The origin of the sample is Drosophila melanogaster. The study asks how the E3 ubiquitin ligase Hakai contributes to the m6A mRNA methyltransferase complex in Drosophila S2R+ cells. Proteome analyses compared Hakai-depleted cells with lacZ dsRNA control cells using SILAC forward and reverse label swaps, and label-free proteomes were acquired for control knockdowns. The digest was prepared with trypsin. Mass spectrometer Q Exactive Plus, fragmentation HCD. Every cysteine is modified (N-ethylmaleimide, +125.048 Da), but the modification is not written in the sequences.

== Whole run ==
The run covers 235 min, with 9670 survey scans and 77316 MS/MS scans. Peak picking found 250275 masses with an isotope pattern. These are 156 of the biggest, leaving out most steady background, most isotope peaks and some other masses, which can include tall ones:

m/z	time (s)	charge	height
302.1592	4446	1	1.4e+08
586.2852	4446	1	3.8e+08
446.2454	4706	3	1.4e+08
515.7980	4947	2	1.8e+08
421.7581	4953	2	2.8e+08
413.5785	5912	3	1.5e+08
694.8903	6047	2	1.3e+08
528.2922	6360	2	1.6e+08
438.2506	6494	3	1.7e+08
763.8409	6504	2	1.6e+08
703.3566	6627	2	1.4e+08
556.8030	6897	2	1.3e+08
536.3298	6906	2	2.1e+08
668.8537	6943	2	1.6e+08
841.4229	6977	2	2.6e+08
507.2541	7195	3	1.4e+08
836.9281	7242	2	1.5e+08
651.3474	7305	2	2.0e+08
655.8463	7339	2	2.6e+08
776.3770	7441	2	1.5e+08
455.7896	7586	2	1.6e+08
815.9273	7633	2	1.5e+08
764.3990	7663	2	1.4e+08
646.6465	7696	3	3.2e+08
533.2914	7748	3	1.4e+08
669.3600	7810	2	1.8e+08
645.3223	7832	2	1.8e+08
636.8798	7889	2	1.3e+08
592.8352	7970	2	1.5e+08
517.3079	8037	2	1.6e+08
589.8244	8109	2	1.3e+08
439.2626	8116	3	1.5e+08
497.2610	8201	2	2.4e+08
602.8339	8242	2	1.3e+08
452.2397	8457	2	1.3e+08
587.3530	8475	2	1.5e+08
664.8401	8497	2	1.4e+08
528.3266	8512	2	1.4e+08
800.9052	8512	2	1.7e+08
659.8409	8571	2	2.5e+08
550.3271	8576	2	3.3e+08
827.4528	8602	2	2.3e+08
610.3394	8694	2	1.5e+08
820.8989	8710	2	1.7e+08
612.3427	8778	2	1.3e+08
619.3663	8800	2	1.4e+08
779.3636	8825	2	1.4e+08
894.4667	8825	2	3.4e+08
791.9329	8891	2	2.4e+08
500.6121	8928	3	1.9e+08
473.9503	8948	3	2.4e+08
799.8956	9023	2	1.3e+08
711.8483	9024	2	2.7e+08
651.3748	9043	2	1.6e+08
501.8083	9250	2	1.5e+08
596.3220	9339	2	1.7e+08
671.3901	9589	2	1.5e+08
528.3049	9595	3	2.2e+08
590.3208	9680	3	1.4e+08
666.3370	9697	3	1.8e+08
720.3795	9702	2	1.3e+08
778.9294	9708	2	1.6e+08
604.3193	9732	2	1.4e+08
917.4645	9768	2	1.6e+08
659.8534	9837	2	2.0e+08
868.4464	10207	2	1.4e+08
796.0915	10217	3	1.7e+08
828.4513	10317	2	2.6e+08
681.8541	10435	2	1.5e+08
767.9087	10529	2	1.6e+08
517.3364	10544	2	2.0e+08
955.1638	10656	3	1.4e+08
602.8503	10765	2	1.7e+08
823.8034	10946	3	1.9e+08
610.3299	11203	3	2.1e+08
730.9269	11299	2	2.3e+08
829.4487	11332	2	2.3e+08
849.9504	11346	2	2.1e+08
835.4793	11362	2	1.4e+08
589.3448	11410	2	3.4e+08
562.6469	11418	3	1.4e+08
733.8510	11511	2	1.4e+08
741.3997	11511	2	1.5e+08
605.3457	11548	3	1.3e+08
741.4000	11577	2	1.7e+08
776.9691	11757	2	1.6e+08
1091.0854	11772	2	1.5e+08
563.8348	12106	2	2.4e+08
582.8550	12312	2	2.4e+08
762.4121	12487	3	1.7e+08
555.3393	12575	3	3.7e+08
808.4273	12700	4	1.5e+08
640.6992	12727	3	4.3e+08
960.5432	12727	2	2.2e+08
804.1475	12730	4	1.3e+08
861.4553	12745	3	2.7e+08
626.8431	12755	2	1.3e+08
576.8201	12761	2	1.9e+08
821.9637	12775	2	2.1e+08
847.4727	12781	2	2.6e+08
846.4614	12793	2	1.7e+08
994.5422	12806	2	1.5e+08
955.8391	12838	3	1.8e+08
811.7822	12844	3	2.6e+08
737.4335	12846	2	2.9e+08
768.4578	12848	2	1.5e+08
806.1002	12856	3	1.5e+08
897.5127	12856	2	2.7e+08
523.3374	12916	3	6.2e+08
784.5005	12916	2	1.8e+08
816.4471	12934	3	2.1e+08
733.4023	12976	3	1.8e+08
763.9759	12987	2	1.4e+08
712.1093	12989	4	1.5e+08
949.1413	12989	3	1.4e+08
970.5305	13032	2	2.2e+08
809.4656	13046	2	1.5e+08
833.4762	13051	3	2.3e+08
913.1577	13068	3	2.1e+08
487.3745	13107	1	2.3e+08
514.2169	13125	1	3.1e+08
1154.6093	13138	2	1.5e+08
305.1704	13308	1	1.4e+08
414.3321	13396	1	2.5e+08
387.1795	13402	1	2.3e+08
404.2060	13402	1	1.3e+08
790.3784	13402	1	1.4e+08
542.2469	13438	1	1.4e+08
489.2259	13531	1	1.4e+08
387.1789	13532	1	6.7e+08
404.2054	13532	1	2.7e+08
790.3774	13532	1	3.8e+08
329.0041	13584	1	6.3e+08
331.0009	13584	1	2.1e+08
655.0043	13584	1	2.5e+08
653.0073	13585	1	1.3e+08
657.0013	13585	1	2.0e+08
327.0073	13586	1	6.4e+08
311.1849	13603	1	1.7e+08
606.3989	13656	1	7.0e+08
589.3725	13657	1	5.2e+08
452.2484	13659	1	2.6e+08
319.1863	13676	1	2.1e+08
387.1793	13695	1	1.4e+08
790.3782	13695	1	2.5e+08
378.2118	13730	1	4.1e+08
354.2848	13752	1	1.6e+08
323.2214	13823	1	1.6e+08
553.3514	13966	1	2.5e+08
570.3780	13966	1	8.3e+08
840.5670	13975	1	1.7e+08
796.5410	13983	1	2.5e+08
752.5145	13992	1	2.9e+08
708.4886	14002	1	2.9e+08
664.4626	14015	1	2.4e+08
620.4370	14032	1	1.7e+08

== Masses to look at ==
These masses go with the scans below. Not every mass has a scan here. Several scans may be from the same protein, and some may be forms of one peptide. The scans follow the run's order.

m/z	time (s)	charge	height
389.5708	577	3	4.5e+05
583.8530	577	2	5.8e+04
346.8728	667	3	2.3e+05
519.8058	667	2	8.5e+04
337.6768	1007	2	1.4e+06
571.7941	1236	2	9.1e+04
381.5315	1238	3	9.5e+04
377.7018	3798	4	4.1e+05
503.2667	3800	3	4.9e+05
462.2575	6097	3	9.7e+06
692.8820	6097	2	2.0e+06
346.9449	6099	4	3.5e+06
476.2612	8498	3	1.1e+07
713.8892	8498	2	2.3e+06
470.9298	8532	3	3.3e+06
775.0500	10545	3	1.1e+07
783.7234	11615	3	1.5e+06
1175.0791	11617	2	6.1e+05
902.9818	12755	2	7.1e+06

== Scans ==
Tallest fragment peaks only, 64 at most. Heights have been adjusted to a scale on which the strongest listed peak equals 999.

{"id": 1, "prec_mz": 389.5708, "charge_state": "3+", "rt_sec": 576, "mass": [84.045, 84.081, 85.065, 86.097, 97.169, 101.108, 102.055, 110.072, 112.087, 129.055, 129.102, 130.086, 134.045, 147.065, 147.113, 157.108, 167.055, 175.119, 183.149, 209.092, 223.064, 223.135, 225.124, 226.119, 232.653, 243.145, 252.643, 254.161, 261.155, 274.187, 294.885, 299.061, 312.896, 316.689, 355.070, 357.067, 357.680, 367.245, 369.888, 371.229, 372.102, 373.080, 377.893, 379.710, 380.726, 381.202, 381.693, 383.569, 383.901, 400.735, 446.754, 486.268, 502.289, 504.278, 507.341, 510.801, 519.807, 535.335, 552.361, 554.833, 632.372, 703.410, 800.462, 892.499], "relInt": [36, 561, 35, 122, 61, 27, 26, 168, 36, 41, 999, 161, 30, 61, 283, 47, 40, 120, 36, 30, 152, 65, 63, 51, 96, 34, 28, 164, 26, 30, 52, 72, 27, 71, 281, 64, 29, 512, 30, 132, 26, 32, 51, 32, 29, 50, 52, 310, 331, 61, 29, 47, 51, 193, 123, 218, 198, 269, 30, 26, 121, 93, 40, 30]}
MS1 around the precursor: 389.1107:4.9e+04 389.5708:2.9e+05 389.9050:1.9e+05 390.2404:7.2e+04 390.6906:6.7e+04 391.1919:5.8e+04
Top hit: RPLPAKDNKK 99%
Fragment assignments: imm. K-NH3 at 84.081; imm. L/I at 86.097; imm. K at 101.108; imm. R-NH3 at 112.087; y1-H2O at 129.102; y1-NH3 at 130.086; y1 at 147.113; b3-H2O^2+ at 175.119; b4^2+ at 232.653; internal NK at 243.145; y4^2+ at 252.643; b2 at 254.161; y5^2+ at 316.689; b3 at 367.245; b7-H2O^2+ at 380.726; p-H2O^3+ at 383.569; p-NH3^3+ at 383.901; y7^2+ at 400.735; b8^2+ at 446.754; y4-H2O at 486.268; b9-NH3^2+ at 502.289; y4 at 504.278; a5 at 507.341; b9^2+ at 510.801; b5 at 535.335; y5 at 632.372; y6 at 703.410; y7 at 800.462; b8 at 892.499

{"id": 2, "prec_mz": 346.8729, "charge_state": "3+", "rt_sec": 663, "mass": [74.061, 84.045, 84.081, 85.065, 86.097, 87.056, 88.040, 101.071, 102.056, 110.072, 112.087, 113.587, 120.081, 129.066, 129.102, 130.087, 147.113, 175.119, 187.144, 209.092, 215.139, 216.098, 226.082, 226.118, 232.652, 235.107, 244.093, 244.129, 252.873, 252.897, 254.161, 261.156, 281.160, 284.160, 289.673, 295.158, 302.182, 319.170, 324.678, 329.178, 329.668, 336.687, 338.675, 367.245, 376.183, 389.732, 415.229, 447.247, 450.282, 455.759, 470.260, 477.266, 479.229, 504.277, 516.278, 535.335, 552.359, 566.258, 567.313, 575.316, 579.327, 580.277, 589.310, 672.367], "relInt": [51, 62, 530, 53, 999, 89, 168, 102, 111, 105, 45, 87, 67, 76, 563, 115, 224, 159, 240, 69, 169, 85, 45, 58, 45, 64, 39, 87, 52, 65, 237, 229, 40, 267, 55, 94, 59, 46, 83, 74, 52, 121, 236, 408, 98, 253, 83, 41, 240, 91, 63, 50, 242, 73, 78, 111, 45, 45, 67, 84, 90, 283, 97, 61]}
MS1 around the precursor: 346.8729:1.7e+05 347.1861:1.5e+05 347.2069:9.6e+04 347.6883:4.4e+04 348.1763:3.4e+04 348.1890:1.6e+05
Compared with scan 1, this peptide measures about 128.09 Da lighter. The peaks in common include scan 1's b2, b3, b4^2+, b5 and y1. Shifted by that mass, divided by the ion's charge: that scan's y4 to 376.183 (y3 here), y5 to 504.277 (y4 here), y6 to 575.316 (y5 here), y7 to 672.367 (y6 here), y7^2+ to 336.687 (y6^2+ here).
Top hit: RPLPAKDNK 99%
Fragment assignments: y1^2+ at 74.061; imm. K-NH3 at 84.081; imm. L/I at 86.097; imm. N at 87.056; imm. D at 88.040; imm. R-NH3 at 112.087; y1-H2O at 129.102; y1-NH3 at 130.087; y1 at 147.113; b3-H2O^2+ at 175.119; b4^2+ at 232.652; y2-NH3 at 244.129; b2 at 254.161; y2 at 261.156; y6^2+ at 336.687; b3 at 367.245; y3 at 376.183; b7^2+ at 389.732; y4 at 504.277; b5 at 535.335; y5 at 575.316; y6 at 672.367

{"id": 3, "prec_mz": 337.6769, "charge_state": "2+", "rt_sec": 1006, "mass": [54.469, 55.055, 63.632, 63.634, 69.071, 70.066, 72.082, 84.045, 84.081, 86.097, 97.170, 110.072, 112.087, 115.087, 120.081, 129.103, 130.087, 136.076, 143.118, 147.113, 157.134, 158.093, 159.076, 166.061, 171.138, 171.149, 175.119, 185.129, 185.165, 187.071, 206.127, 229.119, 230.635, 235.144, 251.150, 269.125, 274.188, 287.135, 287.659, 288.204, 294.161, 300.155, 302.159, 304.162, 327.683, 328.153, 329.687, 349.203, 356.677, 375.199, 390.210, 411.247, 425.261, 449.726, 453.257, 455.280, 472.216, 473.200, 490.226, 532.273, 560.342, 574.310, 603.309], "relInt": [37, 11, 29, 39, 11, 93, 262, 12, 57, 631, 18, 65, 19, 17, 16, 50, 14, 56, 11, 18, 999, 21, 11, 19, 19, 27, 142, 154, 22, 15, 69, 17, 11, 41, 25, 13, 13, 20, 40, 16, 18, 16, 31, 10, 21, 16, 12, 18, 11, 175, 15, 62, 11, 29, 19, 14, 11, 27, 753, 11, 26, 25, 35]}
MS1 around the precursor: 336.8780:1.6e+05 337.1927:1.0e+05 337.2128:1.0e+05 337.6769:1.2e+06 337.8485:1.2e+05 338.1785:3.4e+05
Top hit: unassigned

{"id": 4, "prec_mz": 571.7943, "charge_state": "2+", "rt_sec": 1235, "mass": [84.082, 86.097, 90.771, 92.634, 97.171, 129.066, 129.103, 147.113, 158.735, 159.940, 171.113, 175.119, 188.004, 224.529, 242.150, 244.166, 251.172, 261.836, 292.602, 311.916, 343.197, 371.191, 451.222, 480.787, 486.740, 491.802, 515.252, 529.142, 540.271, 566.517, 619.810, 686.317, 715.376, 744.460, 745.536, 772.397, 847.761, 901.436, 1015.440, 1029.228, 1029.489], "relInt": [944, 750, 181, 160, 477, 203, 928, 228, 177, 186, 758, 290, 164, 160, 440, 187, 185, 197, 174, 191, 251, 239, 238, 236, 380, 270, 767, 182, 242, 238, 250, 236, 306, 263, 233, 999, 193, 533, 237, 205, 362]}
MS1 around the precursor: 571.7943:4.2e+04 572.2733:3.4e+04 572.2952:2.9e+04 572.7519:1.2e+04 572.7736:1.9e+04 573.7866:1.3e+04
Top hit: LGAEGGVTHSSK 99%
Fragment assignments: imm. K-NH3 at 84.082; imm. L/I at 86.097; internal GA at 129.066; y1-H2O at 129.103; y1 at 147.113; b2 at 171.113; b3 at 242.150; a4 at 343.197; b4 at 371.191; y9^2+ at 451.222; y10^2+ at 486.740; y11^2+ at 515.252; y7 at 715.376; y8 at 772.397; y9 at 901.436; y11 at 1029.489

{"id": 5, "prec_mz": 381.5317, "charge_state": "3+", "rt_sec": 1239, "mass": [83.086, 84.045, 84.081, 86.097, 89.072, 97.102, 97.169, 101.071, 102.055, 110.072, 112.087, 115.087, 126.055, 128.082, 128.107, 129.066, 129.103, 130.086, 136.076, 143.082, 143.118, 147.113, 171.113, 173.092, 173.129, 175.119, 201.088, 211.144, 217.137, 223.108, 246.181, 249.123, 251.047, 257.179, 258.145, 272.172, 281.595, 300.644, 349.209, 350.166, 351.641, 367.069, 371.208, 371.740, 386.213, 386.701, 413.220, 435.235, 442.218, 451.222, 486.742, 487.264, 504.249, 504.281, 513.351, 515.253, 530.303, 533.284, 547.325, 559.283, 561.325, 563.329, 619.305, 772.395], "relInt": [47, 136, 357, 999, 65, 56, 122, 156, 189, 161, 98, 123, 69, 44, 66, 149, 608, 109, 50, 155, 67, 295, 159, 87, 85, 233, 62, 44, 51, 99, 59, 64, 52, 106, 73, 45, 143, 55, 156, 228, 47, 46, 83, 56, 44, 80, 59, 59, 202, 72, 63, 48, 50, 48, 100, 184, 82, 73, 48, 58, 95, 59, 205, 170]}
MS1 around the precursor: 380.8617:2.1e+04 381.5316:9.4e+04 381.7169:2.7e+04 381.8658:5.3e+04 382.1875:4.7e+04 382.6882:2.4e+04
The same neutral mass as scan 4, at another charge and at about the same time. Shared peaks include that scan's b2, y1, y8, y9^2+, y10^2+ and y11^2+.
Top hit: LGAEGGVTHSSK 99%
Fragment assignments: imm. E-H2O at 84.045; imm. K-NH3 at 84.081; imm. L/I at 86.097; imm. E at 102.055; imm. H at 110.072; y1-H2O at 129.103; y1-NH3 at 130.086; a2 at 143.118; y1 at 147.113; b2 at 171.113; internal GVT at 258.145; y8^2+ at 386.701; y9-H2O^2+ at 442.218; y9^2+ at 451.222; y10^2+ at 486.742; y11^2+ at 515.253; y5 at 559.283; y8 at 772.395

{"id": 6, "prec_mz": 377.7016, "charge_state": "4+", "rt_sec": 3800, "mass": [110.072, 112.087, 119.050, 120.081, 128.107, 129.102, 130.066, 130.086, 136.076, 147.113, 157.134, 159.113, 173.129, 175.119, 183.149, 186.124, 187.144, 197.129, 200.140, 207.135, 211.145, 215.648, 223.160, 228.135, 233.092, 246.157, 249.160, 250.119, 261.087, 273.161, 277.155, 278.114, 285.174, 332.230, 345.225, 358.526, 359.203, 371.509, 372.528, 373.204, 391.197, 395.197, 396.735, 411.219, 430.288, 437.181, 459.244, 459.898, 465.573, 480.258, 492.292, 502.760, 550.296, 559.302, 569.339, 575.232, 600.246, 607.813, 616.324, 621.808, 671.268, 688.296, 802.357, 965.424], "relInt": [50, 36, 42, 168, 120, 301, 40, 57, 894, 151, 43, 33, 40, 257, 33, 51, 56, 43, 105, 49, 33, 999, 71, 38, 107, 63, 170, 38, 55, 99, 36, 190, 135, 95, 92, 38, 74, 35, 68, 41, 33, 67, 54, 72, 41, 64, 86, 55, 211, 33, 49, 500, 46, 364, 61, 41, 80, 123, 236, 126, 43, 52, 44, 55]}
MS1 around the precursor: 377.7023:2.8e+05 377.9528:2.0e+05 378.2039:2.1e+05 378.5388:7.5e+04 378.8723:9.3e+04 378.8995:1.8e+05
Top hit: LYNLSKEDDVRR 99%
Fragment assignments: imm. R-NH3 at 112.087; imm. Y at 136.076; y1 at 175.119; internal NL-CO at 200.140; y3-NH3^2+ at 207.135; y3^2+ at 215.648; internal NL at 228.135; a2 at 249.160; internal YN-CO at 250.119; y4^2+ at 273.161; b2 at 277.155; internal YN at 278.114; y9^3+ at 373.204; b3 at 391.197; y6^2+ at 395.197; y10^3+ at 411.219; y3 at 430.288; y7^2+ at 459.244; y11^3+ at 465.573; y8^2+ at 502.760; y9-H2O^2+ at 550.296; y9^2+ at 559.302; y10-NH3^2+ at 607.813; y10^2+ at 616.324

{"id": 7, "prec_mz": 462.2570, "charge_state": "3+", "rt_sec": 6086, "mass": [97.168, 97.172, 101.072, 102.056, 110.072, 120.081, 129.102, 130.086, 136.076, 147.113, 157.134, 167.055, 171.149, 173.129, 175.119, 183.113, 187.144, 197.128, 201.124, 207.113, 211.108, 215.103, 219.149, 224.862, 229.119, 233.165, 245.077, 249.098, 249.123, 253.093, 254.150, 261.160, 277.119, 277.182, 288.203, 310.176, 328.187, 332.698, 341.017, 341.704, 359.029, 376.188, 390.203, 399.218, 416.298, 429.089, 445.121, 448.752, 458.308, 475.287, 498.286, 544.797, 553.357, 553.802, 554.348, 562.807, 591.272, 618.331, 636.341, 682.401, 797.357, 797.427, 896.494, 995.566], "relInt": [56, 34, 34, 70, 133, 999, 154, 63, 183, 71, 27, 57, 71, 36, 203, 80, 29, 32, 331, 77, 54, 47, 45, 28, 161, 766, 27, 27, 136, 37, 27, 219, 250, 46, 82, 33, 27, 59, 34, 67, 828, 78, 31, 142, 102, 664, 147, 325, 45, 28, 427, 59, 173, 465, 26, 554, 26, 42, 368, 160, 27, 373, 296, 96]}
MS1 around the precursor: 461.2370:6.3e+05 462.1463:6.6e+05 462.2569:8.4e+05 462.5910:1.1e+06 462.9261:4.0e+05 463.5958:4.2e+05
Top hit: LFEVVDEHKLR 99%
Fragment assignments: imm. E at 102.056; imm. H at 110.072; imm. F at 120.081; y1 at 175.119; internal EV-CO at 201.124; internal EV-H2O at 211.108; internal VD at 215.103; internal EV at 229.119; a2 at 233.165; internal DE at 245.077; internal FE-CO at 249.123; b2 at 261.160; internal FE at 277.119; y4^2+ at 277.182; y2 at 288.203; internal EVV-H2O at 310.176; internal EVV at 328.187; y5-H2O^2+ at 332.698; y5^2+ at 341.704; internal FEV at 376.188; b3 at 390.203; y6^2+ at 399.218; y3 at 416.298; y7^2+ at 448.752; y8^2+ at 498.286; y4 at 553.357; y9-H2O^2+ at 553.802; y9^2+ at 562.807; y10^2+ at 636.341; y5 at 682.401; y6 at 797.427; y7 at 896.494; y8 at 995.566

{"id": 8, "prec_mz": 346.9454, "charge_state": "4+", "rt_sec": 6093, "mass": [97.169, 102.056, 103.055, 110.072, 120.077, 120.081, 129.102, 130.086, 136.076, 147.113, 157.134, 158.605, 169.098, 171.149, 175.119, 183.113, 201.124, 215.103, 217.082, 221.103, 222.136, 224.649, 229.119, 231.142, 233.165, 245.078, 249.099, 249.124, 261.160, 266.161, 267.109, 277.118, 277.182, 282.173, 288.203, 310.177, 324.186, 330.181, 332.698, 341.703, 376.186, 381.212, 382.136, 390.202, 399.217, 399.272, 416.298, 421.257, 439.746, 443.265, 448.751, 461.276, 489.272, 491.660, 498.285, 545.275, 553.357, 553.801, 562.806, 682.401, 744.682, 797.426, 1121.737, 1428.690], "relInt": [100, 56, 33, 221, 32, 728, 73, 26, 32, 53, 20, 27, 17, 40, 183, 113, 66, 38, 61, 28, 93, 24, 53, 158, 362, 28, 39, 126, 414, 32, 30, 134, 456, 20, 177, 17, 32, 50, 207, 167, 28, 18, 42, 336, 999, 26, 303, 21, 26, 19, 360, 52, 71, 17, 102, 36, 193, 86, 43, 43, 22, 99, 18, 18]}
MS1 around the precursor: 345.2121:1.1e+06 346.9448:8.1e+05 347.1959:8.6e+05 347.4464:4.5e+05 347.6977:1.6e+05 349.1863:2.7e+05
Same neutral mass as scan 7, at another charge and at about the same time. Recurring here: scan 7's y4^2+, y5, y5^2+, y6, y6^2+, y7^2+, y8^2+ and y9^2+.
Top hit: LFEVVDEHKLR 99%
Fragment assignments: imm. E at 102.056; imm. H at 110.072; imm. F at 120.081; y1 at 175.119; internal EV-CO at 201.124; internal VD at 215.103; internal DE-CO at 217.082; internal EV at 229.119; a2 at 233.165; internal DE at 245.078; internal EH-H2O at 249.099; internal FE-CO at 249.124; b2 at 261.160; internal HK at 266.161; internal EH at 267.109; internal FE at 277.118; y4^2+ at 277.182; y2 at 288.203; y5-H2O^2+ at 332.698; y5^2+ at 341.703; internal FEV at 376.186; internal DEH at 382.136; b3 at 390.202; y6^2+ at 399.217; y3-NH3 at 399.272; y3 at 416.298; y7-H2O^2+ at 439.746; y7^2+ at 448.751; a4 at 461.276; b4 at 489.272; y8^2+ at 498.285; y4 at 553.357; y9-H2O^2+ at 553.801; y9^2+ at 562.806; y5 at 682.401; y6 at 797.426

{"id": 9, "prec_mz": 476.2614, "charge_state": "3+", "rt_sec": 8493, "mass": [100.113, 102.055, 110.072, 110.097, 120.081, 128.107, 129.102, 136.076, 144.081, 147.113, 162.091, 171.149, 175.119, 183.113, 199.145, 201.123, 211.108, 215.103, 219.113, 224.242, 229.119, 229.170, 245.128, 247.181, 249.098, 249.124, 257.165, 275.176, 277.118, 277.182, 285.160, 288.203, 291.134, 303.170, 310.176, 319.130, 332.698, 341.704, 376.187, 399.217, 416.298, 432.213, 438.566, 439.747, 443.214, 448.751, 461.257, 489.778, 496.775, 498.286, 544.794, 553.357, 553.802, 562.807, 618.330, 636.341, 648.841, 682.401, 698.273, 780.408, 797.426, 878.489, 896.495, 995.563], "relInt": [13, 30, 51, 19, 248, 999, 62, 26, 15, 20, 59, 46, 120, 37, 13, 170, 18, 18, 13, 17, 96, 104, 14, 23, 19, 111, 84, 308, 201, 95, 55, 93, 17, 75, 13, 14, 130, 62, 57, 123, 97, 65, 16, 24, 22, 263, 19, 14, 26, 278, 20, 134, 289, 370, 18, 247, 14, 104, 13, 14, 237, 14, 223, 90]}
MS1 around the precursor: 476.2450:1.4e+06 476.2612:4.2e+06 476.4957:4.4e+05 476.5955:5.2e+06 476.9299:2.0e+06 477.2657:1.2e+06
Compared with scan 8, this peptide measures about 42.01 Da heavier. Shared peaks include scan 8's y4^2+, y5, y5^2+, y6, y6^2+, y7^2+, y8^2+ and y9^2+. Moved by the same mass: that scan's b2 to 303.170, b3 to 432.213.
Top hit: (+42.01)-LFEVVDEHKLR 85%
Fragment assignments: imm. E at 102.055; imm. H at 110.072; imm. F at 120.081; a1 at 128.107; internal VV-CO at 171.149; y1 at 175.119; internal VV at 199.145; internal EV-CO at 201.123; internal EV-H2O at 211.108; internal VD at 215.103; internal EV at 229.119; internal FE-CO at 249.124; a2 at 275.176; internal FE at 277.118; y4^2+ at 277.182; b2-H2O at 285.160; y2 at 288.203; b2 at 303.170; y5-H2O^2+ at 332.698; y5^2+ at 341.704; internal FEV at 376.187; y6^2+ at 399.217; y3 at 416.298; b3 at 432.213; y7-H2O^2+ at 439.747; internal EVVD at 443.214; y7^2+ at 448.751; y8^2+ at 498.286; y4 at 553.357; y9-H2O^2+ at 553.802; y9^2+ at 562.807; y10^2+ at 636.341; y5 at 682.401; y6-NH3 at 780.408; y6 at 797.426; y7-H2O at 878.489; y7 at 896.495; y8 at 995.563

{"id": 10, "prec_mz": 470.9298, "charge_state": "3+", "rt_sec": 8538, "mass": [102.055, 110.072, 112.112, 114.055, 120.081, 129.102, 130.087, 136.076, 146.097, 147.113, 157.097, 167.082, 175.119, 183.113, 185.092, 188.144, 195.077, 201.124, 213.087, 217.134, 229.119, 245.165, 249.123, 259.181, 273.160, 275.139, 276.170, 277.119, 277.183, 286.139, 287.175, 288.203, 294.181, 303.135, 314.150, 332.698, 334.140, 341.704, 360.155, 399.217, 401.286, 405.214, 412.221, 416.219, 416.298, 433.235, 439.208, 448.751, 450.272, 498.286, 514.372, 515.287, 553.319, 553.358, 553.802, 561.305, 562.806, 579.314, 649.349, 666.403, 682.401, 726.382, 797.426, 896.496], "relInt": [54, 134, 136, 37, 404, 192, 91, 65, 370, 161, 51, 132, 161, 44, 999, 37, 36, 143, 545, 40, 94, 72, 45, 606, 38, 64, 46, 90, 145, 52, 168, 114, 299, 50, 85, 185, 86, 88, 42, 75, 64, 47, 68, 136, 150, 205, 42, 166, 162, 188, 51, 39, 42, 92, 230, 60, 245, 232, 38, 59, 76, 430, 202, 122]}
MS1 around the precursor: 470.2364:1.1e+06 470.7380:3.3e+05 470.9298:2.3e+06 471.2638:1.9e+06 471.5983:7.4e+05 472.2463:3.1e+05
Against scan 8, this peptide measures about 26.02 Da heavier. Recurring here: that scan's y4^2+, y5, y5^2+, y6, y6^2+, y7^2+, y8^2+ and y9^2+. Moved by the same mass: that scan's b2 to 287.175, b3 to 416.219, b4 to 515.287.
Top hit: (+26.02)-LFEVVDEHKLR 55%
Fragment assignments: imm. E at 102.055; imm. H at 110.072; a1 at 112.112; imm. F at 120.081; y1 at 175.119; internal EV-CO at 201.124; internal EV at 229.119; internal FE-CO at 249.123; a2 at 259.181; internal FE at 277.119; y4^2+ at 277.183; b2 at 287.175; y2 at 288.203; y5-H2O^2+ at 332.698; y5^2+ at 341.704; y6^2+ at 399.217; b3 at 416.219; y3 at 416.298; y7^2+ at 448.751; y8^2+ at 498.286; b4 at 515.287; y4 at 553.358; y9-H2O^2+ at 553.802; y9^2+ at 562.806; y5 at 682.401; y6 at 797.426; y7 at 896.496

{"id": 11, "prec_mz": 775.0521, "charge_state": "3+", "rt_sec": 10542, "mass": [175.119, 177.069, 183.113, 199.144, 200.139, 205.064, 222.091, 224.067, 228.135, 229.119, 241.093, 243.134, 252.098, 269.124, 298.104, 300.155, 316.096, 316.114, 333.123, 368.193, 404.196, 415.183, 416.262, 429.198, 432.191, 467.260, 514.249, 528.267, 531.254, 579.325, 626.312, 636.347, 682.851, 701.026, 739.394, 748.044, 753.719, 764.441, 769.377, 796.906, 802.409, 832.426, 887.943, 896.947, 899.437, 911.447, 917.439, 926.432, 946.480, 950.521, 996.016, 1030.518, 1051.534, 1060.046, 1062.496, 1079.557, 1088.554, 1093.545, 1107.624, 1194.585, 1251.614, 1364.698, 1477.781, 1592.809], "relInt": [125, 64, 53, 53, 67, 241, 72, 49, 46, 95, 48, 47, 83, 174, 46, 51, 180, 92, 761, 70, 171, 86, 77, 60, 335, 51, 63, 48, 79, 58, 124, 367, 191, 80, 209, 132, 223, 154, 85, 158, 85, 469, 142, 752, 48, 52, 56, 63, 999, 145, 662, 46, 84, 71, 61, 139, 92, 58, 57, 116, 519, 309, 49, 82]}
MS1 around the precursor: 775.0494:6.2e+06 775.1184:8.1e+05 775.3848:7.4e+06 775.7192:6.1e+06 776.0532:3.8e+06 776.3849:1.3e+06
Top hit: M(+15.99)GQVVEADILGDEWKGYQLR 99%
Fragment assignments: y1 at 175.119; a2 at 177.069; internal VV at 199.144; internal QV-CO at 200.139; b2 at 205.064; internal QV at 228.135; internal VE at 229.119; b3-CH4SO at 269.124; internal EAD-H2O at 298.104; internal VEA at 300.155; b3-NH3 at 316.096; internal EAD at 316.114; b3 at 333.123; b4-CH4SO at 368.193; a4 at 404.196; internal VEAD at 415.183; y3 at 416.262; internal EADI at 429.198; b4 at 432.191; b5-CH4SO at 467.260; b5 at 531.254; y4 at 579.325; y10^2+ at 626.312; y5 at 636.347; y11^2+ at 682.851; y12^2+ at 739.394; p-CH4SO^3+ at 753.719; y6 at 764.441; p-NH3^3+ at 769.377; y13^2+ at 796.906; y14^2+ at 832.426; y15-H2O^2+ at 887.943; y15^2+ at 896.947; y16^2+ at 946.480; y7 at 950.521; y17^2+ at 996.016; y18-NH3^2+ at 1051.534; y18^2+ at 1060.046; y8 at 1079.557; y19^2+ at 1088.554; y9 at 1194.585; y10 at 1251.614; y11 at 1364.698; y12 at 1477.781; y13 at 1592.809

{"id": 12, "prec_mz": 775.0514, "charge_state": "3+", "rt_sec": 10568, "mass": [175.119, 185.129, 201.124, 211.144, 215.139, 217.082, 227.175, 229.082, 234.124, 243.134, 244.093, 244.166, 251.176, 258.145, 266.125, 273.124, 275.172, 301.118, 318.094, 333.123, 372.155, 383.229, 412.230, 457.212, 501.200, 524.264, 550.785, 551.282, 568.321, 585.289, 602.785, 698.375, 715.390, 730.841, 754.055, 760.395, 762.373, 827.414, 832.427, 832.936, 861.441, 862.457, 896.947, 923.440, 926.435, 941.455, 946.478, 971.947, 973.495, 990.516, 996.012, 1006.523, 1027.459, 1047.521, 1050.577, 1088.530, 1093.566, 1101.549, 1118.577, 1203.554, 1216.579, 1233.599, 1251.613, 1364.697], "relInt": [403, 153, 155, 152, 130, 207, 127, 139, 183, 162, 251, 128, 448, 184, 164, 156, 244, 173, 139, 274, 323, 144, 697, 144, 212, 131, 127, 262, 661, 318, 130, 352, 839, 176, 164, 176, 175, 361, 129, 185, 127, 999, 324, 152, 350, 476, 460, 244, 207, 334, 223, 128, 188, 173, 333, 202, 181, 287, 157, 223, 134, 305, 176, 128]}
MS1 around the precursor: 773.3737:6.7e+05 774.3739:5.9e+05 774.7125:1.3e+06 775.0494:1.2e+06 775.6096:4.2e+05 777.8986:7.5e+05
Same precursor as scan 11 and at about the same time. Recurring here: that scan's b3, y1, y10, y11, y14^2+, y15^2+, y16^2+ and y17^2+.
Top hit: M(+15.99)GQVVEADILGDEWKGYQLR 90%
Fragment assignments: y1 at 175.119; b3 at 333.123; y14^2+ at 832.427; y14^2+ M+1 at 832.936; y15^2+ at 896.947; y16^2+ at 946.478; y17^2+ at 996.012; y10-H2O at 1233.599; y10 at 1251.613; y11 at 1364.697

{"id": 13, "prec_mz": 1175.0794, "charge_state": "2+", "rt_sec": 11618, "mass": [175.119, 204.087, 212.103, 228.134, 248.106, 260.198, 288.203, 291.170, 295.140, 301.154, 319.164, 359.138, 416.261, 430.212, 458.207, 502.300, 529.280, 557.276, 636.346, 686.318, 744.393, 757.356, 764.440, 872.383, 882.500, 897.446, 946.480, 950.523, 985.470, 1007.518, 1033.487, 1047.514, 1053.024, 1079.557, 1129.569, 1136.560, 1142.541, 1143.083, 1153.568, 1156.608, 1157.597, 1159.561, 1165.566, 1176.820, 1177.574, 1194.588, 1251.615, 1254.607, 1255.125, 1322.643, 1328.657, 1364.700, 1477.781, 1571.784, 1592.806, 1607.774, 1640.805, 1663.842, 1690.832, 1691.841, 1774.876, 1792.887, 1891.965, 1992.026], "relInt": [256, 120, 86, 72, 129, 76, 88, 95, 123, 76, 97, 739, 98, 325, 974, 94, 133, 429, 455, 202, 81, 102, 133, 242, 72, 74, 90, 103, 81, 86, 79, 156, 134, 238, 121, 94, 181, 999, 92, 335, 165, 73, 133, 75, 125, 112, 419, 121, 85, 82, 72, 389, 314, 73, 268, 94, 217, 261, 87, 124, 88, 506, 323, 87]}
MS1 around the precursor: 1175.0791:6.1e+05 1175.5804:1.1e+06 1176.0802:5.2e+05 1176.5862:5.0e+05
Relative to scan 11, the neutral mass is about 26.01 Da heavier. Shared peaks include scan 11's y7, y8, y9, y10, y11, y12, y13 and y16^2+. Moved by the same mass: scan 11's b3 to 359.138, b4 to 458.207, b5 to 557.276.
Top hit: (+42.01)-MGQVVEADILGDEWKGYQLR 90%
Fragment assignments: y1 at 175.119; internal QV at 228.134; y2 at 288.203; b3 at 359.138; y3 at 416.261; a4 at 430.212; b4 at 458.207; a5 at 529.280; b5 at 557.276; y5 at 636.346; b6 at 686.318; b7 at 757.356; y6 at 764.440; b8 at 872.383; y16^2+ at 946.480; y7 at 950.523; b9 at 985.470; y8 at 1079.557; y9-NH3 at 1177.574; y9 at 1194.588; y10 at 1251.615; y11 at 1364.700; y12 at 1477.781; y13 at 1592.806; y14 at 1663.842; y15-H2O at 1774.876; y15 at 1792.887; y16 at 1891.965

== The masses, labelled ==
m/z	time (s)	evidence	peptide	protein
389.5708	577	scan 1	RPLPAKDNKK	RpS6
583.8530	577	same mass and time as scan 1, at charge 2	RPLPAKDNKK	RpS6
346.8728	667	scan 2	RPLPAKDNK	RpS6
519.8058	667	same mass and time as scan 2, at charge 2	RPLPAKDNK	RpS6
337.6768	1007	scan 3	unassigned	-
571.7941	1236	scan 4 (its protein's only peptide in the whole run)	LGAEGGVTHSSK	EG:95B7.10 (rests on one peptide)
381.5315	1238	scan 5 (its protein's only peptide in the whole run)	LGAEGGVTHSSK	EG:95B7.10 (rests on one peptide)
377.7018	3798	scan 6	LYNLSKEDDVRR	RpS6
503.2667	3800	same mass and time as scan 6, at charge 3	LYNLSKEDDVRR	RpS6
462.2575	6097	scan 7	LFEVVDEHKLR	RpS6
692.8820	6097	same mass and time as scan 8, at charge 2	LFEVVDEHKLR	RpS6
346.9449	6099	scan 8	LFEVVDEHKLR	RpS6
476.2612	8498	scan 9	(+42.01)-LFEVVDEHKLR	RpS6
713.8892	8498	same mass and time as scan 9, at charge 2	(+42.01)-LFEVVDEHKLR	RpS6
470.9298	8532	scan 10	(+26.02)-LFEVVDEHKLR (uncertain)	RpS6, if the peptide is right
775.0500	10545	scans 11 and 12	M(+15.99)GQVVEADILGDEWKGYQLR	RpS6
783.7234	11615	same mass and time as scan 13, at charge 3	(+42.01)-MGQVVEADILGDEWKGYQLR	RpS6
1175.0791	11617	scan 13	(+42.01)-MGQVVEADILGDEWKGYQLR	RpS6
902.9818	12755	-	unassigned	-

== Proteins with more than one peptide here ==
- Scans 1, 2, 6, 7, 8, 9, 11, 12 and 13: 5 peptides of Small ribosomal subunit protein eS6 (RpS6, P29327). These scans cover residues 15-25, 32-51, 144-155 and 160-169 of its 248 residues. Scan 10 may belong here too.